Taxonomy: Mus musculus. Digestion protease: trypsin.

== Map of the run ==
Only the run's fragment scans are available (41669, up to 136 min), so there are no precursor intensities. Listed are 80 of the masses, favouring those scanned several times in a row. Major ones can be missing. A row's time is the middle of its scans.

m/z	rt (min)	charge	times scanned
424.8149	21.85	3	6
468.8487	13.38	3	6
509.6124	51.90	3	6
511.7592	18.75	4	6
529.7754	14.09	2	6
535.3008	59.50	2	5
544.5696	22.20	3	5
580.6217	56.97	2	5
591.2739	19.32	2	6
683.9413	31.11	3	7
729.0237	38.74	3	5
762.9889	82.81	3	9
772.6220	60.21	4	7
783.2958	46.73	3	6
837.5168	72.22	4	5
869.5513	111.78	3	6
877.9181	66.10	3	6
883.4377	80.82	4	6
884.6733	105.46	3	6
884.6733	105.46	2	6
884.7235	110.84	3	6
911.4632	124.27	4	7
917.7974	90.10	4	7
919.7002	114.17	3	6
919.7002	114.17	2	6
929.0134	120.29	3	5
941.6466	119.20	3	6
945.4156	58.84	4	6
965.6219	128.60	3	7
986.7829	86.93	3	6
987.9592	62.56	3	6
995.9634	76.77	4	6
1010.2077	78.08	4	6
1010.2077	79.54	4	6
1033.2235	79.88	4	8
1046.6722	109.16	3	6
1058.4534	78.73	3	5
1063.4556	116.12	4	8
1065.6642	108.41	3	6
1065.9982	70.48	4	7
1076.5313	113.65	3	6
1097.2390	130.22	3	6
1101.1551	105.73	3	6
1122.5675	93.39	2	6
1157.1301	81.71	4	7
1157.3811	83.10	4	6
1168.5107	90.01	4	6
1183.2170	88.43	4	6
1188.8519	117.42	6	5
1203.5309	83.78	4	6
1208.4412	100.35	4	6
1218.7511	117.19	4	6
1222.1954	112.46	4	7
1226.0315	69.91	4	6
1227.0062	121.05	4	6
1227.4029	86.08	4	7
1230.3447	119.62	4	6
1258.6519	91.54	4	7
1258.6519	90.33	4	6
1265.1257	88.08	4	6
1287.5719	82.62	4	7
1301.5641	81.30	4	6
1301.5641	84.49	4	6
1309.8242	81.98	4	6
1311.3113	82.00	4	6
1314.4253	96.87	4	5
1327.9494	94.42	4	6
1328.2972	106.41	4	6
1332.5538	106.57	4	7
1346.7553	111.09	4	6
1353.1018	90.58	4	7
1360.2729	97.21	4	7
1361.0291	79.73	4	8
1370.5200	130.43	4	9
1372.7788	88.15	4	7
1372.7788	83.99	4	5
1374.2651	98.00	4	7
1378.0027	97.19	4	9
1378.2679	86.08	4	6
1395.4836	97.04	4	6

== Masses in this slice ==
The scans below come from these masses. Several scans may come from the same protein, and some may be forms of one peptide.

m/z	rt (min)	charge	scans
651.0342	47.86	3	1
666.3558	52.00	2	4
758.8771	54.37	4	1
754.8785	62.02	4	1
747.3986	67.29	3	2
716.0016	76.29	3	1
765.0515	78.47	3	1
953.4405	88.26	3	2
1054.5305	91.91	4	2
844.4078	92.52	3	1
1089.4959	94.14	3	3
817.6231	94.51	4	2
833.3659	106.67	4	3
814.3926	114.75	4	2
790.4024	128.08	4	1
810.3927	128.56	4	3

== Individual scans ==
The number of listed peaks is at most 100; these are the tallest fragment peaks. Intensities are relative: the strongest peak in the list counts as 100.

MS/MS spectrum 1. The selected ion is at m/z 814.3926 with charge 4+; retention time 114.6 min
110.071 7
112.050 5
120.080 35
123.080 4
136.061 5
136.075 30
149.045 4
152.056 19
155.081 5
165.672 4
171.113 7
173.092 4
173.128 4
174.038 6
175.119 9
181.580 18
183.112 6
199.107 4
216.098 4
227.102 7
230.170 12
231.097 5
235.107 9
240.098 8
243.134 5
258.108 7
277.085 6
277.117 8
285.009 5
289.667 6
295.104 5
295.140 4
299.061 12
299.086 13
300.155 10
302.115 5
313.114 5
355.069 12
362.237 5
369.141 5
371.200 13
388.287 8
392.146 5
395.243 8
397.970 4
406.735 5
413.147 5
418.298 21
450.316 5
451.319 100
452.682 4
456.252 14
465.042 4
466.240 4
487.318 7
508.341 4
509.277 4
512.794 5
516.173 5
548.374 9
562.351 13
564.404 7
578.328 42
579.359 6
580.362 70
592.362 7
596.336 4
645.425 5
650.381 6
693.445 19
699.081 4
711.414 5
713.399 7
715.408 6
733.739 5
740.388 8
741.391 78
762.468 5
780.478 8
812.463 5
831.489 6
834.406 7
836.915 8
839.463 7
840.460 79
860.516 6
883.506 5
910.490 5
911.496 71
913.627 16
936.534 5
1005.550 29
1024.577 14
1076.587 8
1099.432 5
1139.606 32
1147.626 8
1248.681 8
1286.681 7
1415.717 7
Fragment annotation: 451.319 y1 | 580.362 y2 | 693.445 y3 | 780.478 y4 | 418.298 b1 | 578.328 b2 | 741.391 b3 | 840.460 b4 | 911.496 b5 | 1024.577 b6 | 1139.606 b7 | 1286.681 b8 | 1415.717 b9 | 562.351 y2-H2O | 762.468 y4-H2O | 936.534 y6-H3PO4 | 713.399 a3 | 812.463 a4 | 883.506 a5 | 155.081 int AT-H2O | 171.113 int VA | 173.092 int AT | 240.098 int EQ-H2O | 243.134 int LE | 258.108 int EQ | 277.085 int EM[Oxidation] | 277.117 int FE | 300.155 int ALD | 392.146 int DFE | 120.080 F immonium | 136.075 Y immonium
Match: [TMTpro]-LC[Carbamidomethyl]YVALDFEQEM[Oxidation]ATAASS[Phospho]SSLEK[TMTpro]
Assignment confidence: speculative, 35%
Runners-up: [TMTpro]-LC[Carbamidomethyl]YVALDFEQEM[Oxidation]ATAASSS[Phospho]SLEK[TMTpro] (speculative, 35%); [TMTpro]-LC[Carbamidomethyl]YVALDFEQEM[Oxidation]ATAAS[Phospho]SSSLEK[TMTpro] (speculative, 10%); [TMTpro]-LC[Carbamidomethyl]YVALDFEQEM[Oxidation]ATAASSSS[Phospho]LEK[TMTpro] (speculative, 10%)
Same sequence; the site is what is uncertain.
From: Actin, cytoplasmic 2 (Actg1, P63260) (or a close relative)

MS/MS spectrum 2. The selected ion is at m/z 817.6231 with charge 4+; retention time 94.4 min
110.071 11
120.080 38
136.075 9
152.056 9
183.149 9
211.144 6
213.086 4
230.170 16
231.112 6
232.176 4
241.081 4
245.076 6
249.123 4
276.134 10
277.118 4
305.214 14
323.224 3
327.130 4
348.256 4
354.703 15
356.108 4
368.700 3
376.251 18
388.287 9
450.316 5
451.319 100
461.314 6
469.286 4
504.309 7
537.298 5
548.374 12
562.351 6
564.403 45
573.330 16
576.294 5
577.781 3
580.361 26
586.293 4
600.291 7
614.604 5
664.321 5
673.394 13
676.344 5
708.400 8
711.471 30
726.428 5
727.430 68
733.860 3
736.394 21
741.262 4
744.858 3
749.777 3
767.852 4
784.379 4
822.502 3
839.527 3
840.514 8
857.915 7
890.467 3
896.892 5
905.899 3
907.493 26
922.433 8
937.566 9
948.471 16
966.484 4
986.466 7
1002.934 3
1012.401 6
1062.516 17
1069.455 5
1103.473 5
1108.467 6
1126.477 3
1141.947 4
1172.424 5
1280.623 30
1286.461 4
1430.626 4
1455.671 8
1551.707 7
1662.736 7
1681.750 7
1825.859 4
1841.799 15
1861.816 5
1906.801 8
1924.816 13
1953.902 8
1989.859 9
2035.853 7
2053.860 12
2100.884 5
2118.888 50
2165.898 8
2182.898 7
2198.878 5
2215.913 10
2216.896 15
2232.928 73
Fragment annotation: 451.319 y1 | 564.403 y2 | 711.471 y3 | 839.527 y4 | 461.314 b1 | 673.394 b3 | 907.493 b5 | 576.294 b7++ | 1280.623 b8 | 822.502 y4-NH3 | 857.915 y11-H2O++ | 890.467 b5-NH3 | 1551.707 b11-H3PO4 | 1924.816 b14-H3PO4 | 2053.860 b15-H3PO4 | 2182.898 b16-H3PO4 | 120.080 F immonium | 136.075 Y immonium | 305.214 whole tag
Match: [TMTpro]-RPDYAPM[Oxidation]ESS[Phospho]DEEDEEFQFIK[TMTpro] via the M+1 peak
Assignment confidence: tentative, 50%
Runners-up: [TMTpro]-RPDYAPM[Oxidation]ES[Phospho]SDEEDEEFQFIK[TMTpro] via the M+1 peak (tentative, 45%)
Same sequence; the site is what is uncertain.
From: Microfibrillar-associated protein 1A (Mfap1a, C0HKD8)

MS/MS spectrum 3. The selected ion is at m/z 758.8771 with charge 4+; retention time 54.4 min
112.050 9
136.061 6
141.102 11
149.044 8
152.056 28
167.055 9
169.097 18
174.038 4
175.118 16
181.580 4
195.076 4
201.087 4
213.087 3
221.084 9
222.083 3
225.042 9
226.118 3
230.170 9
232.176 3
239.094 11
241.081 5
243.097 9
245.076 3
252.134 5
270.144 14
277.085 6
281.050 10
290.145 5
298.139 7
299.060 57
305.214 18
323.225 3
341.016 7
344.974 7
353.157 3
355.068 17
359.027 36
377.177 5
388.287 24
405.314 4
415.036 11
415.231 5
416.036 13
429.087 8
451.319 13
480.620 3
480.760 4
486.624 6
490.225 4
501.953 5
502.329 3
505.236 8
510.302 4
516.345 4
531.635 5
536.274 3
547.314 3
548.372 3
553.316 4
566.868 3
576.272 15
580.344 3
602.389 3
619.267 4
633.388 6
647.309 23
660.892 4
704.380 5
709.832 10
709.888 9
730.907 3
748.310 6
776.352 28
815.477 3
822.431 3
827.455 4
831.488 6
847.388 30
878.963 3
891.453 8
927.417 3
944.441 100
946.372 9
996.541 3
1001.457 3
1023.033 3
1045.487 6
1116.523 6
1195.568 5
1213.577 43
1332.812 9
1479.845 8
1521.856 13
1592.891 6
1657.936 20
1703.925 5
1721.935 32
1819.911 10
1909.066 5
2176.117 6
Fragment annotation: 175.118 y1 | 290.145 y2 | 377.177 y3 | 505.236 y4 | 576.272 y5 | 647.309 y6 | 776.352 y7 | 847.388 y8 | 944.441 y9 | 1045.487 y10 | 1116.523 y11 | 1213.577 y12 | 243.097 b2 | 822.431 b4 | 1819.911 b10 | 927.417 y9-NH3 | 1195.568 y12-H2O | 891.453 b5-H3PO4 | 1521.856 b8-H3PO4 | 1592.891 b9-H3PO4 | 1721.935 b10-H3PO4 | 252.134 int PAT-H2O | 270.144 int PAT | 298.139 int AEP | 633.388 int K[TMTpro]AE | 831.488 int PTK[TMTpro]AE | 305.214 whole tag
Match: [Acetyl]-AEM[Oxidation]K[TMTpro]S[Phospho]PTK[TMTpro]AEPATPAEAAQSDR
Assignment confidence: good, 95%
From: Myb-binding protein 1A (Mybbp1a, Q7TPV4)

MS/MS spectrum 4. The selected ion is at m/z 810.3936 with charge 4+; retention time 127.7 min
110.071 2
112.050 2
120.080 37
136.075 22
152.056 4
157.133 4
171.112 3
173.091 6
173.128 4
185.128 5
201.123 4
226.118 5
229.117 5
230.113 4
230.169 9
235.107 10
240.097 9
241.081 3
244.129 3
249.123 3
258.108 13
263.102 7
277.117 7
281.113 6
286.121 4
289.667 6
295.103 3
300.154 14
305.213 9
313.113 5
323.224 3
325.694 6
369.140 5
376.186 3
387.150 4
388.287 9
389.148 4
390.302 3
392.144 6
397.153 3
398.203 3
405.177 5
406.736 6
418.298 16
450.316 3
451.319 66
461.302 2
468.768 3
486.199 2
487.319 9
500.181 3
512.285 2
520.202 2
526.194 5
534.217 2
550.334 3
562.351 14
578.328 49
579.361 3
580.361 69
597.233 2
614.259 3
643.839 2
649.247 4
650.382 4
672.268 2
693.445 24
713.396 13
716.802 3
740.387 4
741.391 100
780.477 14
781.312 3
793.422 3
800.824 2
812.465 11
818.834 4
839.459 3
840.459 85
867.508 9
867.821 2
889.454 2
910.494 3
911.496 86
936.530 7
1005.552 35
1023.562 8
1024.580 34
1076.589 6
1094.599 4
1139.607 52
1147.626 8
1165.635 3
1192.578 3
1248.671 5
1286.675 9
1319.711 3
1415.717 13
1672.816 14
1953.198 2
Fragment annotation: 451.319 y1 | 580.361 y2 | 693.445 y3 | 780.477 y4 | 867.508 y5 | 1192.578 y8 | 418.298 b1 | 578.328 b2 | 741.391 b3 | 840.459 b4 | 911.496 b5 | 1024.580 b6 | 1139.607 b7 | 1286.675 b8 | 1415.717 b9 | 1672.816 b11 | 562.351 y2-H2O | 936.530 y6-H3PO4 | 468.768 y6-H3PO4++ | 1023.562 y7-H3PO4 | 512.285 y7-H3PO4++ | 1094.599 y8-H3PO4 | 1165.635 y9-H3PO4 | 390.302 a1 | 550.334 a2 | 713.396 a3 | 812.465 a4 | 157.133 int AL-CO | 171.112 int VA | 173.091 int AT | 173.128 int SL-CO | 185.128 int AL | 201.123 int SL | 226.118 int ATA-H2O | 229.117 int LD | 230.113 int AAS | 235.107 int DF-CO | 240.097 int EQ-H2O | 244.129 int ATA | 249.123 int FE-CO | 258.108 int EQ | 263.102 int DF | 277.117 int FE | 300.154 int ALD | 369.140 int EQE-H2O | 376.186 int LDF | 387.150 int EQE | 389.148 int QEM | 392.144 int DFE | 405.177 int FEQ | 520.202 int DFEQ | 534.217 int FEQE | 120.080 F immonium | 136.075 Y immonium | 305.213 whole tag
Match: [TMTpro]-LC[Carbamidomethyl]YVALDFEQEMATAASS[Phospho]SSLEK[TMTpro]
Assignment confidence: good, 95%
From: Actin, cytoplasmic 2 (Actg1, P63260) (or a close relative)

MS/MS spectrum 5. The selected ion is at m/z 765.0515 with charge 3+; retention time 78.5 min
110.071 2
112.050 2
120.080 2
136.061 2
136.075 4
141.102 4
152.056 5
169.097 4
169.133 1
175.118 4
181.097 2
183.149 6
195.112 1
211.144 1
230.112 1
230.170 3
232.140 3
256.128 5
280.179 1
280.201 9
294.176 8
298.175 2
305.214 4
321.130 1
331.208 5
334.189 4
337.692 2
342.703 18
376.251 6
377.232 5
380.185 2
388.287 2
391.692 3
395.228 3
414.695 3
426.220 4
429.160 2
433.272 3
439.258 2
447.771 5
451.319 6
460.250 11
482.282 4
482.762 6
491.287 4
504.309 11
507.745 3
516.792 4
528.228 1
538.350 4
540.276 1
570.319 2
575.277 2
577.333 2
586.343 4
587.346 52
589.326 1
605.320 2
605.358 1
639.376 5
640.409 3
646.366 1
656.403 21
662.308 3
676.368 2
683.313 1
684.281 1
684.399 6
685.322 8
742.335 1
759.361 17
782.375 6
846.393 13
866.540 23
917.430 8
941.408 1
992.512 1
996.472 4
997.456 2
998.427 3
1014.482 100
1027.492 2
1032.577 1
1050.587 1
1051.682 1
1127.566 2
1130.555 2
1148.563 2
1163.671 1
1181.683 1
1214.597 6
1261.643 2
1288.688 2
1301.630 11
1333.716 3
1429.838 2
Fragment annotation: 175.118 y1 | 232.140 y2 | 331.208 y3 | 460.250 y4 | 575.277 y5 | 662.308 y6 | 759.361 y7 | 380.185 y7++ | 846.393 y8 | 917.430 y9 | 1014.482 y10 | 507.745 y10++ | 1127.566 y11 | 1214.597 y12 | 1301.630 y13 | 376.251 b1 | 504.309 b2 | 685.322 b3 | 782.375 b4 | 992.512 b6 | 742.335 y7-NH3 | 414.695 y8-H2O++ | 996.472 y10-H2O | 997.456 y10-NH3 | 587.346 b3-H3PO4 | 684.399 b4-H3PO4 | 1148.563 b8-H2O | 1181.683 b9-H3PO4 | 1261.643 b9-H2O | 141.102 int PA-CO | 169.097 int PA | 183.149 int PI-CO | 195.112 int PP | 211.144 int PI | 256.128 int PAS | 298.175 int PIS | 395.228 int PPIS | 429.160 int PSDE | 528.228 int PSDEV | 305.214 whole tag
Match: [TMTpro]-AQT[Phospho]PPISSLPASPSDEVGR
Assignment confidence: firm, 99%
From: HECT-type E3 ubiquitin transferase (Herc1, E9PZP8)

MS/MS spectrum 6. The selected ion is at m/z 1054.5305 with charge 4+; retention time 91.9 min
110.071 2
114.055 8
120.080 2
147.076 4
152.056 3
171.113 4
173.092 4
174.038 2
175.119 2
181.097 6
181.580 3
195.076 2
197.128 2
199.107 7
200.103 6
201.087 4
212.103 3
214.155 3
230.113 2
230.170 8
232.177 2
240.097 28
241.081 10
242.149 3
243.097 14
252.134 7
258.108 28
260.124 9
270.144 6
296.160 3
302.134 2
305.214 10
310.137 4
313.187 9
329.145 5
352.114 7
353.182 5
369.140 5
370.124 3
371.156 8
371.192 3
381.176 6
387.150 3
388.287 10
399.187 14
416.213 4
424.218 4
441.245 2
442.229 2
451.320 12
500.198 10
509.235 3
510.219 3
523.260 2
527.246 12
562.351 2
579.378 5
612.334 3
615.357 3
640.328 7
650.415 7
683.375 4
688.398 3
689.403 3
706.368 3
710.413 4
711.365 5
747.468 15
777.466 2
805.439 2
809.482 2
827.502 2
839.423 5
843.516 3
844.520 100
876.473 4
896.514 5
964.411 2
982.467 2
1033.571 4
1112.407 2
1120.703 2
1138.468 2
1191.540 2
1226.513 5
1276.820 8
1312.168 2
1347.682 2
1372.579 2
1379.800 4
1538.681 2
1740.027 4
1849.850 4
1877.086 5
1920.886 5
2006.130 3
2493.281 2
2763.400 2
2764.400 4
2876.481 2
Fragment annotation: 451.320 y1 | 579.378 y2 | 650.415 y3 | 747.468 y4 | 844.520 y5 | 1276.820 y6 | 777.466 y8++ | 1740.027 y10 | 1877.086 y11 | 2006.130 y12 | 2493.281 y16 | 2764.400 y19 | 114.055 b1 | 243.097 b2 | 371.156 b3 | 500.198 b4 | 562.351 y2-NH3 | 827.502 y5-NH3 | 252.134 int PTA-H2O | 270.144 int PTA | 302.134 int TAE | 313.187 int QLA | 329.145 int AEQ | 353.182 int EQL-H2O | 369.140 int EQE-H2O | 371.192 int EQL | 387.150 int EQE | 399.187 int EPTA | 441.245 int QLAQ | 442.229 int AEQL | 527.246 int PTAEQ | 640.328 int PTAEQL | 710.413 int NYK[TMTpro] | 809.482 int VNYK[TMTpro] | 110.071 H immonium | 305.214 whole tag
Match: [Acetyl]-AEQEPTAEQLAQIAAENEEDEHSVNYK[TMTpro]PPAQK[TMTpro]
Assignment confidence: firm, 99%
From: Rho GDP-dissociation inhibitor 1 (Arhgdia, Q99PT1)

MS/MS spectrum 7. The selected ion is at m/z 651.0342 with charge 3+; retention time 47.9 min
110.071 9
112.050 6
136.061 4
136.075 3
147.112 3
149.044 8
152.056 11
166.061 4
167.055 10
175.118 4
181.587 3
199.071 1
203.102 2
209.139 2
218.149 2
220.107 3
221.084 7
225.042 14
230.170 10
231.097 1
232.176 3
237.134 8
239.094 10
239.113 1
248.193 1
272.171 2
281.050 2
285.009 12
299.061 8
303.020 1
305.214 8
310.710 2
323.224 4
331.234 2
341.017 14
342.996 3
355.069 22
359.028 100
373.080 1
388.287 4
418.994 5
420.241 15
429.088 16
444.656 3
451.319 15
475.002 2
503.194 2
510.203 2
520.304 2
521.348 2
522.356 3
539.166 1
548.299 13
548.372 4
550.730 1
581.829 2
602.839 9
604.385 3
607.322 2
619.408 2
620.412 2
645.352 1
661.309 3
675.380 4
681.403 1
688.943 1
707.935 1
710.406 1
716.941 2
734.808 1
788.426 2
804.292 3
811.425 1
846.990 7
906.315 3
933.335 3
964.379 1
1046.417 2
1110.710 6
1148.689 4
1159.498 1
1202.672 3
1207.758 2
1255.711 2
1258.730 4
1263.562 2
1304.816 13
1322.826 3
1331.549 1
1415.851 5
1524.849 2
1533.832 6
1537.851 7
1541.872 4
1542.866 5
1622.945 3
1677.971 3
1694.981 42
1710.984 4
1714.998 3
Fragment annotation: 451.319 y1 | 521.348 y4++ | 420.241 b1 | 548.299 b2 | 645.352 b3 | 1110.710 y5-H3PO4 | 1207.758 y6-H3PO4 | 604.385 y6-H3PO4++ | 1304.816 y7-H3PO4 | 716.941 y8-H3PO4++ | 811.425 b5-H3PO4 | 520.304 a2 | 305.214 whole tag
Match: [TMTpro]-DQPPS[Phospho]TGK[TMTpro]K[TMTpro] via the M+1 peak
Assignment confidence: good, 85%
Runners-up: [TMTpro]-DQPPST[Phospho]GK[TMTpro]K[TMTpro] via the M+1 peak (speculative, 5%)
Same sequence; the site is what is uncertain.
From: Myb-binding protein 1A (Mybbp1a, Q7TPV4)

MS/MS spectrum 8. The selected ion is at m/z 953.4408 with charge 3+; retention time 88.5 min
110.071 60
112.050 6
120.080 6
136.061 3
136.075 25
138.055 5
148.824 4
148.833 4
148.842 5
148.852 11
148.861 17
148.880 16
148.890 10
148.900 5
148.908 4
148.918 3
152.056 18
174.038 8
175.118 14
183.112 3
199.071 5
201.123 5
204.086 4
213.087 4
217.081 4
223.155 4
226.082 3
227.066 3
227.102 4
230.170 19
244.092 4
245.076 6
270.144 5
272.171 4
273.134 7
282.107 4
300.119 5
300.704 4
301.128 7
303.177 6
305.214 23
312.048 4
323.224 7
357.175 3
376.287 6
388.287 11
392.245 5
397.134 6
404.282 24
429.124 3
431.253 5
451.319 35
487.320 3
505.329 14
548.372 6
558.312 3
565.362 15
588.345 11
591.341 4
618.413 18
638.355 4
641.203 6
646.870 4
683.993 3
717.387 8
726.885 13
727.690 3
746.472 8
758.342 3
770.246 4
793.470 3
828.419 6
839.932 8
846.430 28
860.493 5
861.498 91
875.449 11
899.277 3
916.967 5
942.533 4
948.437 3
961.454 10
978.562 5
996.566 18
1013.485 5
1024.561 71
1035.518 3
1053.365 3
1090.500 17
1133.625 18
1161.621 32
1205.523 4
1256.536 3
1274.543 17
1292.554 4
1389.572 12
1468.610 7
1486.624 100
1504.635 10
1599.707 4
Fragment annotation: 175.118 y1 | 303.177 y2 | 588.345 y5 | 717.387 y6 | 846.430 y7 | 961.454 y8 | 1090.500 y9 | 1205.523 y10 | 404.282 b1 | 505.329 b2 | 618.413 b3 | 746.472 b4 | 861.498 b5 | 1024.561 b6 | 1161.621 b7 | 828.419 y7-H2O | 1274.543 y11-H3PO4 | 1389.572 y12-H3PO4 | 1486.624 y13-H3PO4 | 1599.707 y14-H3PO4 | 487.320 b2-H2O | 376.287 a1 | 996.566 a6 | 1133.625 a7 | 213.087 int PD | 217.081 int DE-CO | 227.066 int DE-H2O | 244.092 int QD | 245.076 int DE | 273.134 int YH-CO | 301.128 int YH | 357.175 int LQD | 110.071 H immonium | 136.075 Y immonium | 305.214 whole tag
Match: [TMTpro]-VTLQDYHLPDS[Phospho]DEDEETAIQR
Assignment confidence: firm, 99%
From: Abscission/NoCut checkpoint regulator (Zfyve19, Q9DAZ9)

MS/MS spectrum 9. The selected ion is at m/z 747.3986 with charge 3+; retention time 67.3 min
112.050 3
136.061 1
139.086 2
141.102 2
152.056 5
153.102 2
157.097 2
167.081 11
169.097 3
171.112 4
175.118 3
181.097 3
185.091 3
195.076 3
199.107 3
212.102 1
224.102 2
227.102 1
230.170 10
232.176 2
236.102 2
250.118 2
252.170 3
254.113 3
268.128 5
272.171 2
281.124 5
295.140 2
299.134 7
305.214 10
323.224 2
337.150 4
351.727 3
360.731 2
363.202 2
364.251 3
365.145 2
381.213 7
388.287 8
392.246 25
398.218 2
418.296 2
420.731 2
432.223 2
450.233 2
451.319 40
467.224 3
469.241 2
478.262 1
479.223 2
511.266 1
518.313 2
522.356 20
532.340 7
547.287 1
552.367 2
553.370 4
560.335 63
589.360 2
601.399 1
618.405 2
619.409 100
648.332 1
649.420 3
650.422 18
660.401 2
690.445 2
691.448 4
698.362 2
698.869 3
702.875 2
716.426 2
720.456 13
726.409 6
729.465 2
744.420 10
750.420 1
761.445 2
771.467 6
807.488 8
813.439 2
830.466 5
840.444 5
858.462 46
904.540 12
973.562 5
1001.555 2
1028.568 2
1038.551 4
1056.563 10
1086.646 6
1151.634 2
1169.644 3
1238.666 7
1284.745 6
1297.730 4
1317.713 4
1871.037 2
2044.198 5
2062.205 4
Fragment annotation: 451.319 y1 | 522.356 y2 | 619.409 y3 | 720.456 y4 | 360.731 y4++ | 807.488 y5 | 904.540 y6 | 392.246 b1 | 560.335 b3 | 744.420 b5 | 858.462 b6 | 1056.563 b8 | 1169.644 b9 | 601.399 y3-H2O | 351.727 y4-H2O++ | 973.562 y7-H3PO4 | 1086.646 y8-H3PO4 | 1284.745 y10-H3PO4 | 726.409 b5-H2O | 840.444 b6-H2O | 1038.551 b8-H2O | 1151.634 b9-H2O | 1238.666 b10-H3PO4 | 364.251 a1 | 532.340 a3 | 716.426 a5 | 830.466 a6 | 1028.568 a8 | 141.102 int PA-CO | 157.097 int PS-CO | 167.081 int PS-H2O | 169.097 int PA | 171.112 int PT-CO | 181.097 int PT-H2O | 185.091 int PS | 199.107 int PT | 212.102 int NP | 281.124 int PSN-H2O | 299.134 int PSN | 467.224 int PAPSN | 305.214 whole tag
Match: [TMTpro]-SPAPSNPTLS[Phospho]PSTPAK[TMTpro]
Assignment confidence: firm, 99%
From: Myb-binding protein 1A (Mybbp1a, Q7TPV4)

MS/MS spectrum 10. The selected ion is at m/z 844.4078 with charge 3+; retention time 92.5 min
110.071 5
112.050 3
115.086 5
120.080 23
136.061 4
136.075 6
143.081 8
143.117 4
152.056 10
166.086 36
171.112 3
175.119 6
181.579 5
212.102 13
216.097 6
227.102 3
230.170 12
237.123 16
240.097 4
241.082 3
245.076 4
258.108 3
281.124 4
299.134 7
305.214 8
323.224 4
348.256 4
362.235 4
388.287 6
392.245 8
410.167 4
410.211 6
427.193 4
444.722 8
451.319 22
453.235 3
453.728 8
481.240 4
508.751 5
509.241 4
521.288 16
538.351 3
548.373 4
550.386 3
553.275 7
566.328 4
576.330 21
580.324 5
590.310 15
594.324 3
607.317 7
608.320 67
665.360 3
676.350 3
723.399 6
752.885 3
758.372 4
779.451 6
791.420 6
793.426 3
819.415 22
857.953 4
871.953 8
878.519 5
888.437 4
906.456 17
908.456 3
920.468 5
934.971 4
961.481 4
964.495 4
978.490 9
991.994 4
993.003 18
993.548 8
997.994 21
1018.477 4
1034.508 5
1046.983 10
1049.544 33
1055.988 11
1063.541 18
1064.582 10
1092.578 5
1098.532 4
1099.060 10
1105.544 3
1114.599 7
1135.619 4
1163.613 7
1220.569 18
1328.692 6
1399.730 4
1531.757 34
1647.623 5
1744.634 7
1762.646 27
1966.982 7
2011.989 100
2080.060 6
Fragment annotation: 166.086 y1 | 237.123 y2 | 392.245 b1 | 521.288 b2 | 608.320 b3 | 819.415 b5 | 906.456 b6 | 1034.508 b7 | 1105.544 b8 | 1220.569 b9 | 871.953 b14++ | 1055.988 b18++ | 1114.599 y12-H3PO4 | 1328.692 y14-H3PO4 | 1399.730 y15-H3PO4 | 590.310 b3-H2O | 888.437 b6-H2O | 758.372 b12-NH3++ | 934.971 b16-H3PO4++ | 978.490 b17-H3PO4++ | 1018.477 b17-H2O++ | 1046.983 b18-H2O++ | 1063.541 b19-H3PO4++ | 1099.060 b20-H3PO4++ | 580.324 a3 | 791.420 a5 | 281.124 int SPN-H2O | 299.134 int SPN | 427.193 int PNSQ | 120.080 F immonium | 305.214 whole tag
Match: [TMTpro]-SESPNSQADVGRPLS[Phospho]GSGIAAF
Assignment confidence: good, 85%
Runners-up: [TMTpro]-SESPNSQADVGRPLSGS[Phospho]GIAAF (speculative, 15%)
Same sequence; the site is what is uncertain.
From: Serine/threonine-protein kinase LATS1 (Lats1, Q8BYR2)

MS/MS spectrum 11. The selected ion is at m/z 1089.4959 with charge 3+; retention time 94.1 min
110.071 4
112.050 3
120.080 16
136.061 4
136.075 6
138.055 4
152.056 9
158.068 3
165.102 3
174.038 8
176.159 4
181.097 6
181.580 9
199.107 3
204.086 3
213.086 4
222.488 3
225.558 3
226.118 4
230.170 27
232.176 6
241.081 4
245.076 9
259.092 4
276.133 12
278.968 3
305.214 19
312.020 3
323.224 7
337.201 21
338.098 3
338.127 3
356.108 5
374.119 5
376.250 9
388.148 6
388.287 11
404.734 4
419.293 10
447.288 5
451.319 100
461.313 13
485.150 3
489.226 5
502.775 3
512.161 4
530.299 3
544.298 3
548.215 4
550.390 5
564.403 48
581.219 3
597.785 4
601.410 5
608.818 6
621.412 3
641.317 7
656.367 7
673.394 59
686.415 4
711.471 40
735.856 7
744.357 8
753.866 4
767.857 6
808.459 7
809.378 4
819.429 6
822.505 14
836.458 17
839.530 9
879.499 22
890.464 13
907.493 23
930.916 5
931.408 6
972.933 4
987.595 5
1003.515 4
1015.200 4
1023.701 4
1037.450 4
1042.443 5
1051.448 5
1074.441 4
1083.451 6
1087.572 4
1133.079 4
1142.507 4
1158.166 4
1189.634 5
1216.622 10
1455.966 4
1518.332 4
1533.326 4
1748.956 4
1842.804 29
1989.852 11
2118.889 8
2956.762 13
Fragment annotation: 451.319 y1 | 564.403 y2 | 711.471 y3 | 839.530 y4 | 461.313 b1 | 673.394 b3 | 337.201 b3++ | 836.458 b4 | 907.493 b5 | 502.775 b6++ | 822.505 y4-NH3 | 656.367 b3-NH3 | 819.429 b4-NH3 | 890.464 b5-NH3 | 1216.622 b8-CH4SO | 808.459 a4 | 879.499 a5 | 213.086 int PD | 241.081 int EE-H2O | 245.076 int DE | 259.092 int EE | 276.133 int FQ | 356.108 int DEE-H2O | 374.119 int DEE | 120.080 F immonium | 136.075 Y immonium | 305.214 whole tag
Match: [TMTpro]-RPDYAPM[Oxidation]ESS[Phospho]DEEDEEFQFIK[TMTpro]
Assignment confidence: tentative, 55%
Runners-up: [TMTpro]-RPDYAPM[Oxidation]ES[Phospho]SDEEDEEFQFIK[TMTpro] (speculative, 35%)
Same sequence; the site is what is uncertain.
From: Microfibrillar-associated protein 1A (Mfap1a, C0HKD8)

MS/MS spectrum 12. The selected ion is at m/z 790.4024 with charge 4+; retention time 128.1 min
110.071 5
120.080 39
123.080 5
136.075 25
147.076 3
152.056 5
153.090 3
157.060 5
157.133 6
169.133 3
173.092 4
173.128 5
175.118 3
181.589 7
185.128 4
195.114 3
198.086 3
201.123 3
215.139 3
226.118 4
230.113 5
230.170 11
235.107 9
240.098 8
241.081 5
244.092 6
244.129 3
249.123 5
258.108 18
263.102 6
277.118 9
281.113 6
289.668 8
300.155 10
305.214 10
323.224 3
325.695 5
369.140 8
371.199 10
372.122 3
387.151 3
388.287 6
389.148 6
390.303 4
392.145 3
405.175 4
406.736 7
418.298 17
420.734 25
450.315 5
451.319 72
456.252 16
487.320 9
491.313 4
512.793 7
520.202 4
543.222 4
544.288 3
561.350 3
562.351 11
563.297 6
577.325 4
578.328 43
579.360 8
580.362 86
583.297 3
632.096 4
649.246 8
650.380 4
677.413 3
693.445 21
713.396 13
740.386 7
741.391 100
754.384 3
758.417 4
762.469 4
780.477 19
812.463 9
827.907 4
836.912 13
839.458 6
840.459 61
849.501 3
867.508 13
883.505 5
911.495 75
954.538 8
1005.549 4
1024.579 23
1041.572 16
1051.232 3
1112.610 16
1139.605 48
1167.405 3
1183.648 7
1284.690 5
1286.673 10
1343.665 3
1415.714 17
Against scan 4, the neutral mass is about 79.96 Da lighter. The peaks in common include that scan's b7, b8, b9, y1, y2, y3, y4 and y5. Shifted by that mass: that scan's y8 to 1112.610.
Fragment annotation: 451.319 y1 | 580.362 y2 | 693.445 y3 | 780.477 y4 | 867.508 y5 | 954.538 y6 | 1041.572 y7 | 1112.610 y8 | 1183.648 y9 | 1284.690 y10 | 418.298 b1 | 578.328 b2 | 741.391 b3 | 840.459 b4 | 911.495 b5 | 1024.579 b6 | 1139.605 b7 | 1286.673 b8 | 1415.714 b9 | 562.351 y2-H2O | 762.469 y4-H2O | 849.501 y5-H2O | 390.303 a1 | 713.396 a3 | 812.463 a4 | 883.505 a5 | 157.133 int AL-CO | 173.092 int AT | 173.128 int SL-CO | 185.128 int AL | 201.123 int SL | 226.118 int ATA-H2O | 230.113 int AAS | 235.107 int DF-CO | 240.098 int EQ-H2O | 244.129 int ATA | 249.123 int FE-CO | 258.108 int EQ | 263.102 int DF | 277.118 int FE | 300.155 int ALD | 369.140 int EQE-H2O | 387.151 int EQE | 389.148 int QEM | 392.145 int DFE | 405.175 int FEQ | 520.202 int DFEQ | 120.080 F immonium | 136.075 Y immonium | 305.214 whole tag
Match: [TMTpro]-LC[Carbamidomethyl]YVALDFEQEMATAASSSSLEK[TMTpro]
Assignment confidence: firm, 99%
From: Actin, cytoplasmic 2 (Actg1, P63260) (or a close relative)

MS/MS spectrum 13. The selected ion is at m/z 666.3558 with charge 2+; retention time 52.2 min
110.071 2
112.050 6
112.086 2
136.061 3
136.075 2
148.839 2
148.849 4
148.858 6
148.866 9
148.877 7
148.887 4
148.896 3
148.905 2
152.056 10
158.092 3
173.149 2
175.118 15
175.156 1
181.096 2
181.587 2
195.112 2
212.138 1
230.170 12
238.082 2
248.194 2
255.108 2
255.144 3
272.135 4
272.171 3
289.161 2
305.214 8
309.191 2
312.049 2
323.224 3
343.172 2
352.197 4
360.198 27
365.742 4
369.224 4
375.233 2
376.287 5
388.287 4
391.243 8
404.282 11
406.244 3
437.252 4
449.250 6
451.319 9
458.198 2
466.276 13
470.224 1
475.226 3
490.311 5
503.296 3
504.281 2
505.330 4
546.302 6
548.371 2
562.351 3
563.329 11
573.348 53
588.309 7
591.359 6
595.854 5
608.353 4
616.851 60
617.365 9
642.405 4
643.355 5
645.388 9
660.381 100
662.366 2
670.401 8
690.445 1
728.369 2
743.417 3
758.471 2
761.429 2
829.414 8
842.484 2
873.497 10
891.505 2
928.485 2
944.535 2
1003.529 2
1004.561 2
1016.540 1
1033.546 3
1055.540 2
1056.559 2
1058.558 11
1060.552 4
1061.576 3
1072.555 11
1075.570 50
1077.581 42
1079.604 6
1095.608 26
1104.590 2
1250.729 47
Fragment annotation: 175.118 y1 | 272.171 y2 | 369.224 y3 | 466.276 y4 | 563.329 y5 | 660.381 y6 | 761.429 y7 | 158.092 y1-NH3 | 255.144 y2-NH3 | 352.197 y3-NH3 | 449.250 y4-NH3 | 546.302 y5-NH3 | 643.355 y6-NH3 | 743.417 y7-H2O | 842.484 y8-H2O | 617.365 prec-H3PO4++ | 112.086 R-NH3 immonium | 305.214 whole tag
Match: [TMTpro]-S[Phospho]VTPPPPPR
Assignment confidence: fair, 65%
Runners-up: [TMTpro]-SVT[Phospho]PPPPPR (speculative, 35%)
Same sequence; the site is what is uncertain.
From: Serine/threonine-protein kinase LATS1 (Lats1, Q8BYR2)

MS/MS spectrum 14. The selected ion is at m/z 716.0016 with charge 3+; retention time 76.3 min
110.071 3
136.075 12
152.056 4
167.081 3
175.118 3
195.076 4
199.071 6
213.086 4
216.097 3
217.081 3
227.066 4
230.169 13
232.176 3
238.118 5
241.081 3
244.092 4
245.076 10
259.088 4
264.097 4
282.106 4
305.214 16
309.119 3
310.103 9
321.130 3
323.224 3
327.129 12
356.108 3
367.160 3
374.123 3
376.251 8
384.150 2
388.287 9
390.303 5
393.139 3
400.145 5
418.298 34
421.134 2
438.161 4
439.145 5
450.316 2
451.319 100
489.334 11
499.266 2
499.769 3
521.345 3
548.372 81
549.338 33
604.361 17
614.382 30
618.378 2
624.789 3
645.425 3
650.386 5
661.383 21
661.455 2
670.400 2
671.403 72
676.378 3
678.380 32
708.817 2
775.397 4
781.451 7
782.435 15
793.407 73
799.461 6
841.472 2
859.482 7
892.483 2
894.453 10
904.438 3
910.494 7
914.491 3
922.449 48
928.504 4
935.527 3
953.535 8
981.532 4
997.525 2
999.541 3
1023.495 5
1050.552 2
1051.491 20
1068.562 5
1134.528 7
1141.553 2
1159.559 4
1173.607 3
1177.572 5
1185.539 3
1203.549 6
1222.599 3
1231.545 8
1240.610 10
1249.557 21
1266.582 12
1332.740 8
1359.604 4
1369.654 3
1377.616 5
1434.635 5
Fragment annotation: 451.319 y1 | 614.382 y2 | 671.403 y3 | 799.461 y4 | 914.491 y5 | 418.298 b1 | 549.338 b2 | 678.380 b3 | 793.407 b4 | 922.449 b5 | 1051.491 b6 | 781.451 y4-H2O | 782.435 y4-NH3 | 997.525 y6-H3PO4 | 499.266 y6-H3PO4++ | 775.397 b4-H2O | 904.438 b5-H2O | 1134.528 b7-H3PO4 | 1249.557 b8-H3PO4 | 1377.616 b9-H3PO4 | 1434.635 b10-H3PO4 | 390.303 a1 | 521.345 a2 | 650.386 a3 | 894.453 a5 | 1023.495 a6 | 216.097 int DQ-CO | 217.081 int ED-CO | 227.066 int ED-H2O | 244.092 int DQ | 245.076 int ED | 136.075 Y immonium | 305.214 whole tag
Match: [TMTpro]-LMEDEET[Phospho]DQGYK[TMTpro]
Assignment confidence: firm, 99%
From: Coilin (Coil, Q5SU73)

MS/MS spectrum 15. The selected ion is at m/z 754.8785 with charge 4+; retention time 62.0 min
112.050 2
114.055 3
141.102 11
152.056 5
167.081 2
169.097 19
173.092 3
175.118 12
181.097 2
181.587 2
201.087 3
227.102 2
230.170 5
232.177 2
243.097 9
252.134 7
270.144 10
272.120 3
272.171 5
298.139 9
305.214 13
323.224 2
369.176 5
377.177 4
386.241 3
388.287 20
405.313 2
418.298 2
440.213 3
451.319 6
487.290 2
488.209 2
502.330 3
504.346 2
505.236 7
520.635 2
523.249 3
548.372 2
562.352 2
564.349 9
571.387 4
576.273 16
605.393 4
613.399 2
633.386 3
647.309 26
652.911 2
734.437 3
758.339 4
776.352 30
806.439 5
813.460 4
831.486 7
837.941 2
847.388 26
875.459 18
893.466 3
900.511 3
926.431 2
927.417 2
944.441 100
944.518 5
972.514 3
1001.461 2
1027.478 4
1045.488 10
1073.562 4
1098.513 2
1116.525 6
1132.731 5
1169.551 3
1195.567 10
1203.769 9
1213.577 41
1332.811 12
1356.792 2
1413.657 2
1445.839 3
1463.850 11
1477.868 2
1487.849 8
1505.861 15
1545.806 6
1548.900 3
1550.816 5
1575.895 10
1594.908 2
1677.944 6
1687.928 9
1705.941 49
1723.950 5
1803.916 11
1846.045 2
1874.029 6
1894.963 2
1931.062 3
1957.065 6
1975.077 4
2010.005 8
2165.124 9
Relative to scan 3, this peptide measures about 15.99 Da lighter. Recurring here: scan 3's y5, y6, y7, y8, y9, y10, y11 and y12. Moved by the same mass: that scan's b4 to 806.439, b10 to 1803.916.
Fragment annotation: 175.118 y1 | 377.177 y3 | 505.236 y4 | 576.273 y5 | 647.309 y6 | 776.352 y7 | 847.388 y8 | 944.441 y9 | 1045.488 y10 | 523.249 y10++ | 1116.525 y11 | 1213.577 y12 | 1413.657 y14 | 114.055 b1 | 243.097 b2 | 806.439 b4 | 837.941 b9++ | 1803.916 b10 | 488.209 y4-NH3 | 758.339 y7-H2O | 926.431 y9-H2O | 927.417 y9-NH3 | 1027.478 y10-H2O | 1098.513 y11-H2O | 1195.567 y12-H2O | 875.459 b5-H3PO4 | 972.514 b6-H3PO4 | 1073.562 b7-H3PO4 | 1505.861 b8-H3PO4 | 1705.941 b10-H3PO4 | 1874.029 b12-H3PO4 | 1975.077 b13-H3PO4 | 141.102 int PA-CO | 169.097 int PA | 173.092 int AT | 201.087 int AE | 227.102 int EP | 252.134 int PAT-H2O | 270.144 int PAT | 298.139 int AEP | 369.176 int AEPA | 440.213 int PAEAA | 504.346 int K[TMTpro]A | 564.349 int MK[TMTpro] | 605.393 int TK[TMTpro]A | 633.386 int K[TMTpro]AE | 734.437 int TK[TMTpro]AE | 831.486 int PTK[TMTpro]AE | 305.214 whole tag
Match: [Acetyl]-AEMK[TMTpro]S[Phospho]PTK[TMTpro]AEPATPAEAAQSDR
Assignment confidence: good, 90%
Runners-up: [Acetyl]-AEMK[TMTpro]SPT[Phospho]K[TMTpro]AEPATPAEAAQSDR (speculative, 10%)
Same sequence; the site is what is uncertain.
From: Myb-binding protein 1A (Mybbp1a, Q7TPV4)

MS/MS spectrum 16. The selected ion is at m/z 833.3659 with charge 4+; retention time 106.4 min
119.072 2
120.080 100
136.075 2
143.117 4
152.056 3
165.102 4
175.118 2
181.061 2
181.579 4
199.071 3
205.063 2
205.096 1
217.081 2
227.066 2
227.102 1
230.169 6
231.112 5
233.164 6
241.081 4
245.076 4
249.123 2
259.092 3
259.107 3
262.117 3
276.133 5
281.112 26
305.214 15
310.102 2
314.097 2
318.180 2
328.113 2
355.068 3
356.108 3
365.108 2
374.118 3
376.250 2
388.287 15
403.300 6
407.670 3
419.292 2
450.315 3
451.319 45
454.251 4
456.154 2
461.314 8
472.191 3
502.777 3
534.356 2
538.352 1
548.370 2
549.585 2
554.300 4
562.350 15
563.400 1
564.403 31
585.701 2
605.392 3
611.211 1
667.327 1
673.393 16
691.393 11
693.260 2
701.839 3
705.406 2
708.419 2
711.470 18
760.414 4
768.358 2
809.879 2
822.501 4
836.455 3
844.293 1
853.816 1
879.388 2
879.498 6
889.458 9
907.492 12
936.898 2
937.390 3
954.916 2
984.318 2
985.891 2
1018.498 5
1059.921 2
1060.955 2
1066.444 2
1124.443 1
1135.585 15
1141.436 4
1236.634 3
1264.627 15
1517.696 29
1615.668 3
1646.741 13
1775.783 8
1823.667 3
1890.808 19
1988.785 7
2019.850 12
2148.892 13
Fragment annotation: 451.319 y1 | 564.403 y2 | 711.470 y3 | 461.314 b1 | 673.393 b3 | 836.455 b4 | 907.492 b5 | 454.251 b5++ | 502.777 b6++ | 1135.585 b7 | 1264.627 b8 | 822.501 y4-NH3 | 667.327 b9-H3PO4++ | 1615.668 b11-H3PO4 | 937.390 b13-H3PO4++ | 1988.785 b14-H3PO4 | 879.498 a5 | 1236.634 a8 | 217.081 int DE-CO | 227.066 int DE-H2O | 241.081 int EE-H2O | 245.076 int DE | 259.092 int EE | 276.133 int FQ | 356.108 int DEE-H2O | 374.118 int DEE | 120.080 F immonium | 136.075 Y immonium | 305.214 whole tag
Match: [TMTpro]-RPDYAPMES[Phospho]S[Phospho]DEEDEEFQFIK[TMTpro]
Assignment confidence: firm, 99%
From: Microfibrillar-associated protein 1A (Mfap1a, C0HKD8)

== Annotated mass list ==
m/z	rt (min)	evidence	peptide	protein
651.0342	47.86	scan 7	[TMTpro]-DQPPS[Phospho]TGK[TMTpro]K[TMTpro] via the M+1 peak (site uncertain)	Mybbp1a
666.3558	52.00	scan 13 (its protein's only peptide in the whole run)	[TMTpro]-S[Phospho]VTPPPPPR (site uncertain)	Lats1 (rests on one peptide)
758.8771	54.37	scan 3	[Acetyl]-AEM[Oxidation]K[TMTpro]S[Phospho]PTK[TMTpro]AEPATPAEAAQSDR	Mybbp1a
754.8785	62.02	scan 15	[Acetyl]-AEMK[TMTpro]S[Phospho]PTK[TMTpro]AEPATPAEAAQSDR (site uncertain)	Mybbp1a
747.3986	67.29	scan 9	[TMTpro]-SPAPSNPTLS[Phospho]PSTPAK[TMTpro]	Mybbp1a
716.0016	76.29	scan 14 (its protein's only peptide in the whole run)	[TMTpro]-LMEDEET[Phospho]DQGYK[TMTpro]	Coil (rests on one peptide)
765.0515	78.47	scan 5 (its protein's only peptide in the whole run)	[TMTpro]-AQT[Phospho]PPISSLPASPSDEVGR	Herc1 (rests on one peptide)
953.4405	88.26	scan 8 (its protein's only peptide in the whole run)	[TMTpro]-VTLQDYHLPDS[Phospho]DEDEETAIQR	Zfyve19 (rests on one peptide)
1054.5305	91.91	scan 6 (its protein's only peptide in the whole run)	[Acetyl]-AEQEPTAEQLAQIAAENEEDEHSVNYK[TMTpro]PPAQK[TMTpro]	Arhgdia (rests on one peptide)
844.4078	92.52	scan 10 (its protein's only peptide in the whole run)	[TMTpro]-SESPNSQADVGRPLS[Phospho]GSGIAAF (site uncertain)	Lats1 (rests on one peptide)
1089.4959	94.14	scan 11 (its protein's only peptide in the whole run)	[TMTpro]-RPDYAPM[Oxidation]ESS[Phospho]DEEDEEFQFIK[TMTpro] (site uncertain)	Mfap1a (rests on one peptide)
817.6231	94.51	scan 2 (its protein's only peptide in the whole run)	[TMTpro]-RPDYAPM[Oxidation]ESS[Phospho]DEEDEEFQFIK[TMTpro] via the M+1 peak (site uncertain)	Mfap1a (rests on one peptide)
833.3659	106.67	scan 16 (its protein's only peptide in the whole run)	[TMTpro]-RPDYAPMES[Phospho]S[Phospho]DEEDEEFQFIK[TMTpro]	Mfap1a (rests on one peptide)
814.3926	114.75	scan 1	[TMTpro]-LC[Carbamidomethyl]YVALDFEQEM[Oxidation]ATAASS[Phospho]SSLEK[TMTpro] (site uncertain)	Actg1 (or a close relative)
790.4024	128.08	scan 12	[TMTpro]-LC[Carbamidomethyl]YVALDFEQEMATAASSSSLEK[TMTpro]	Actg1 (or a close relative)
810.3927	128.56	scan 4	[TMTpro]-LC[Carbamidomethyl]YVALDFEQEMATAASS[Phospho]SSLEK[TMTpro]	Actg1 (or a close relative)

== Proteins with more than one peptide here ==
- Scans 3, 7, 9 and 15: 3 peptides of Myb-binding protein 1A (Mybbp1a, Q7TPV4). These scans cover residues 2-23, 1215-1223 and 1244-1259 of its 1344 residues.
- Scans 10 and 13: 2 peptides of Serine/threonine-protein kinase LATS1 (Lats1, Q8BYR2). These scans cover residues 202-223 and 244-252 of its 1129 residues.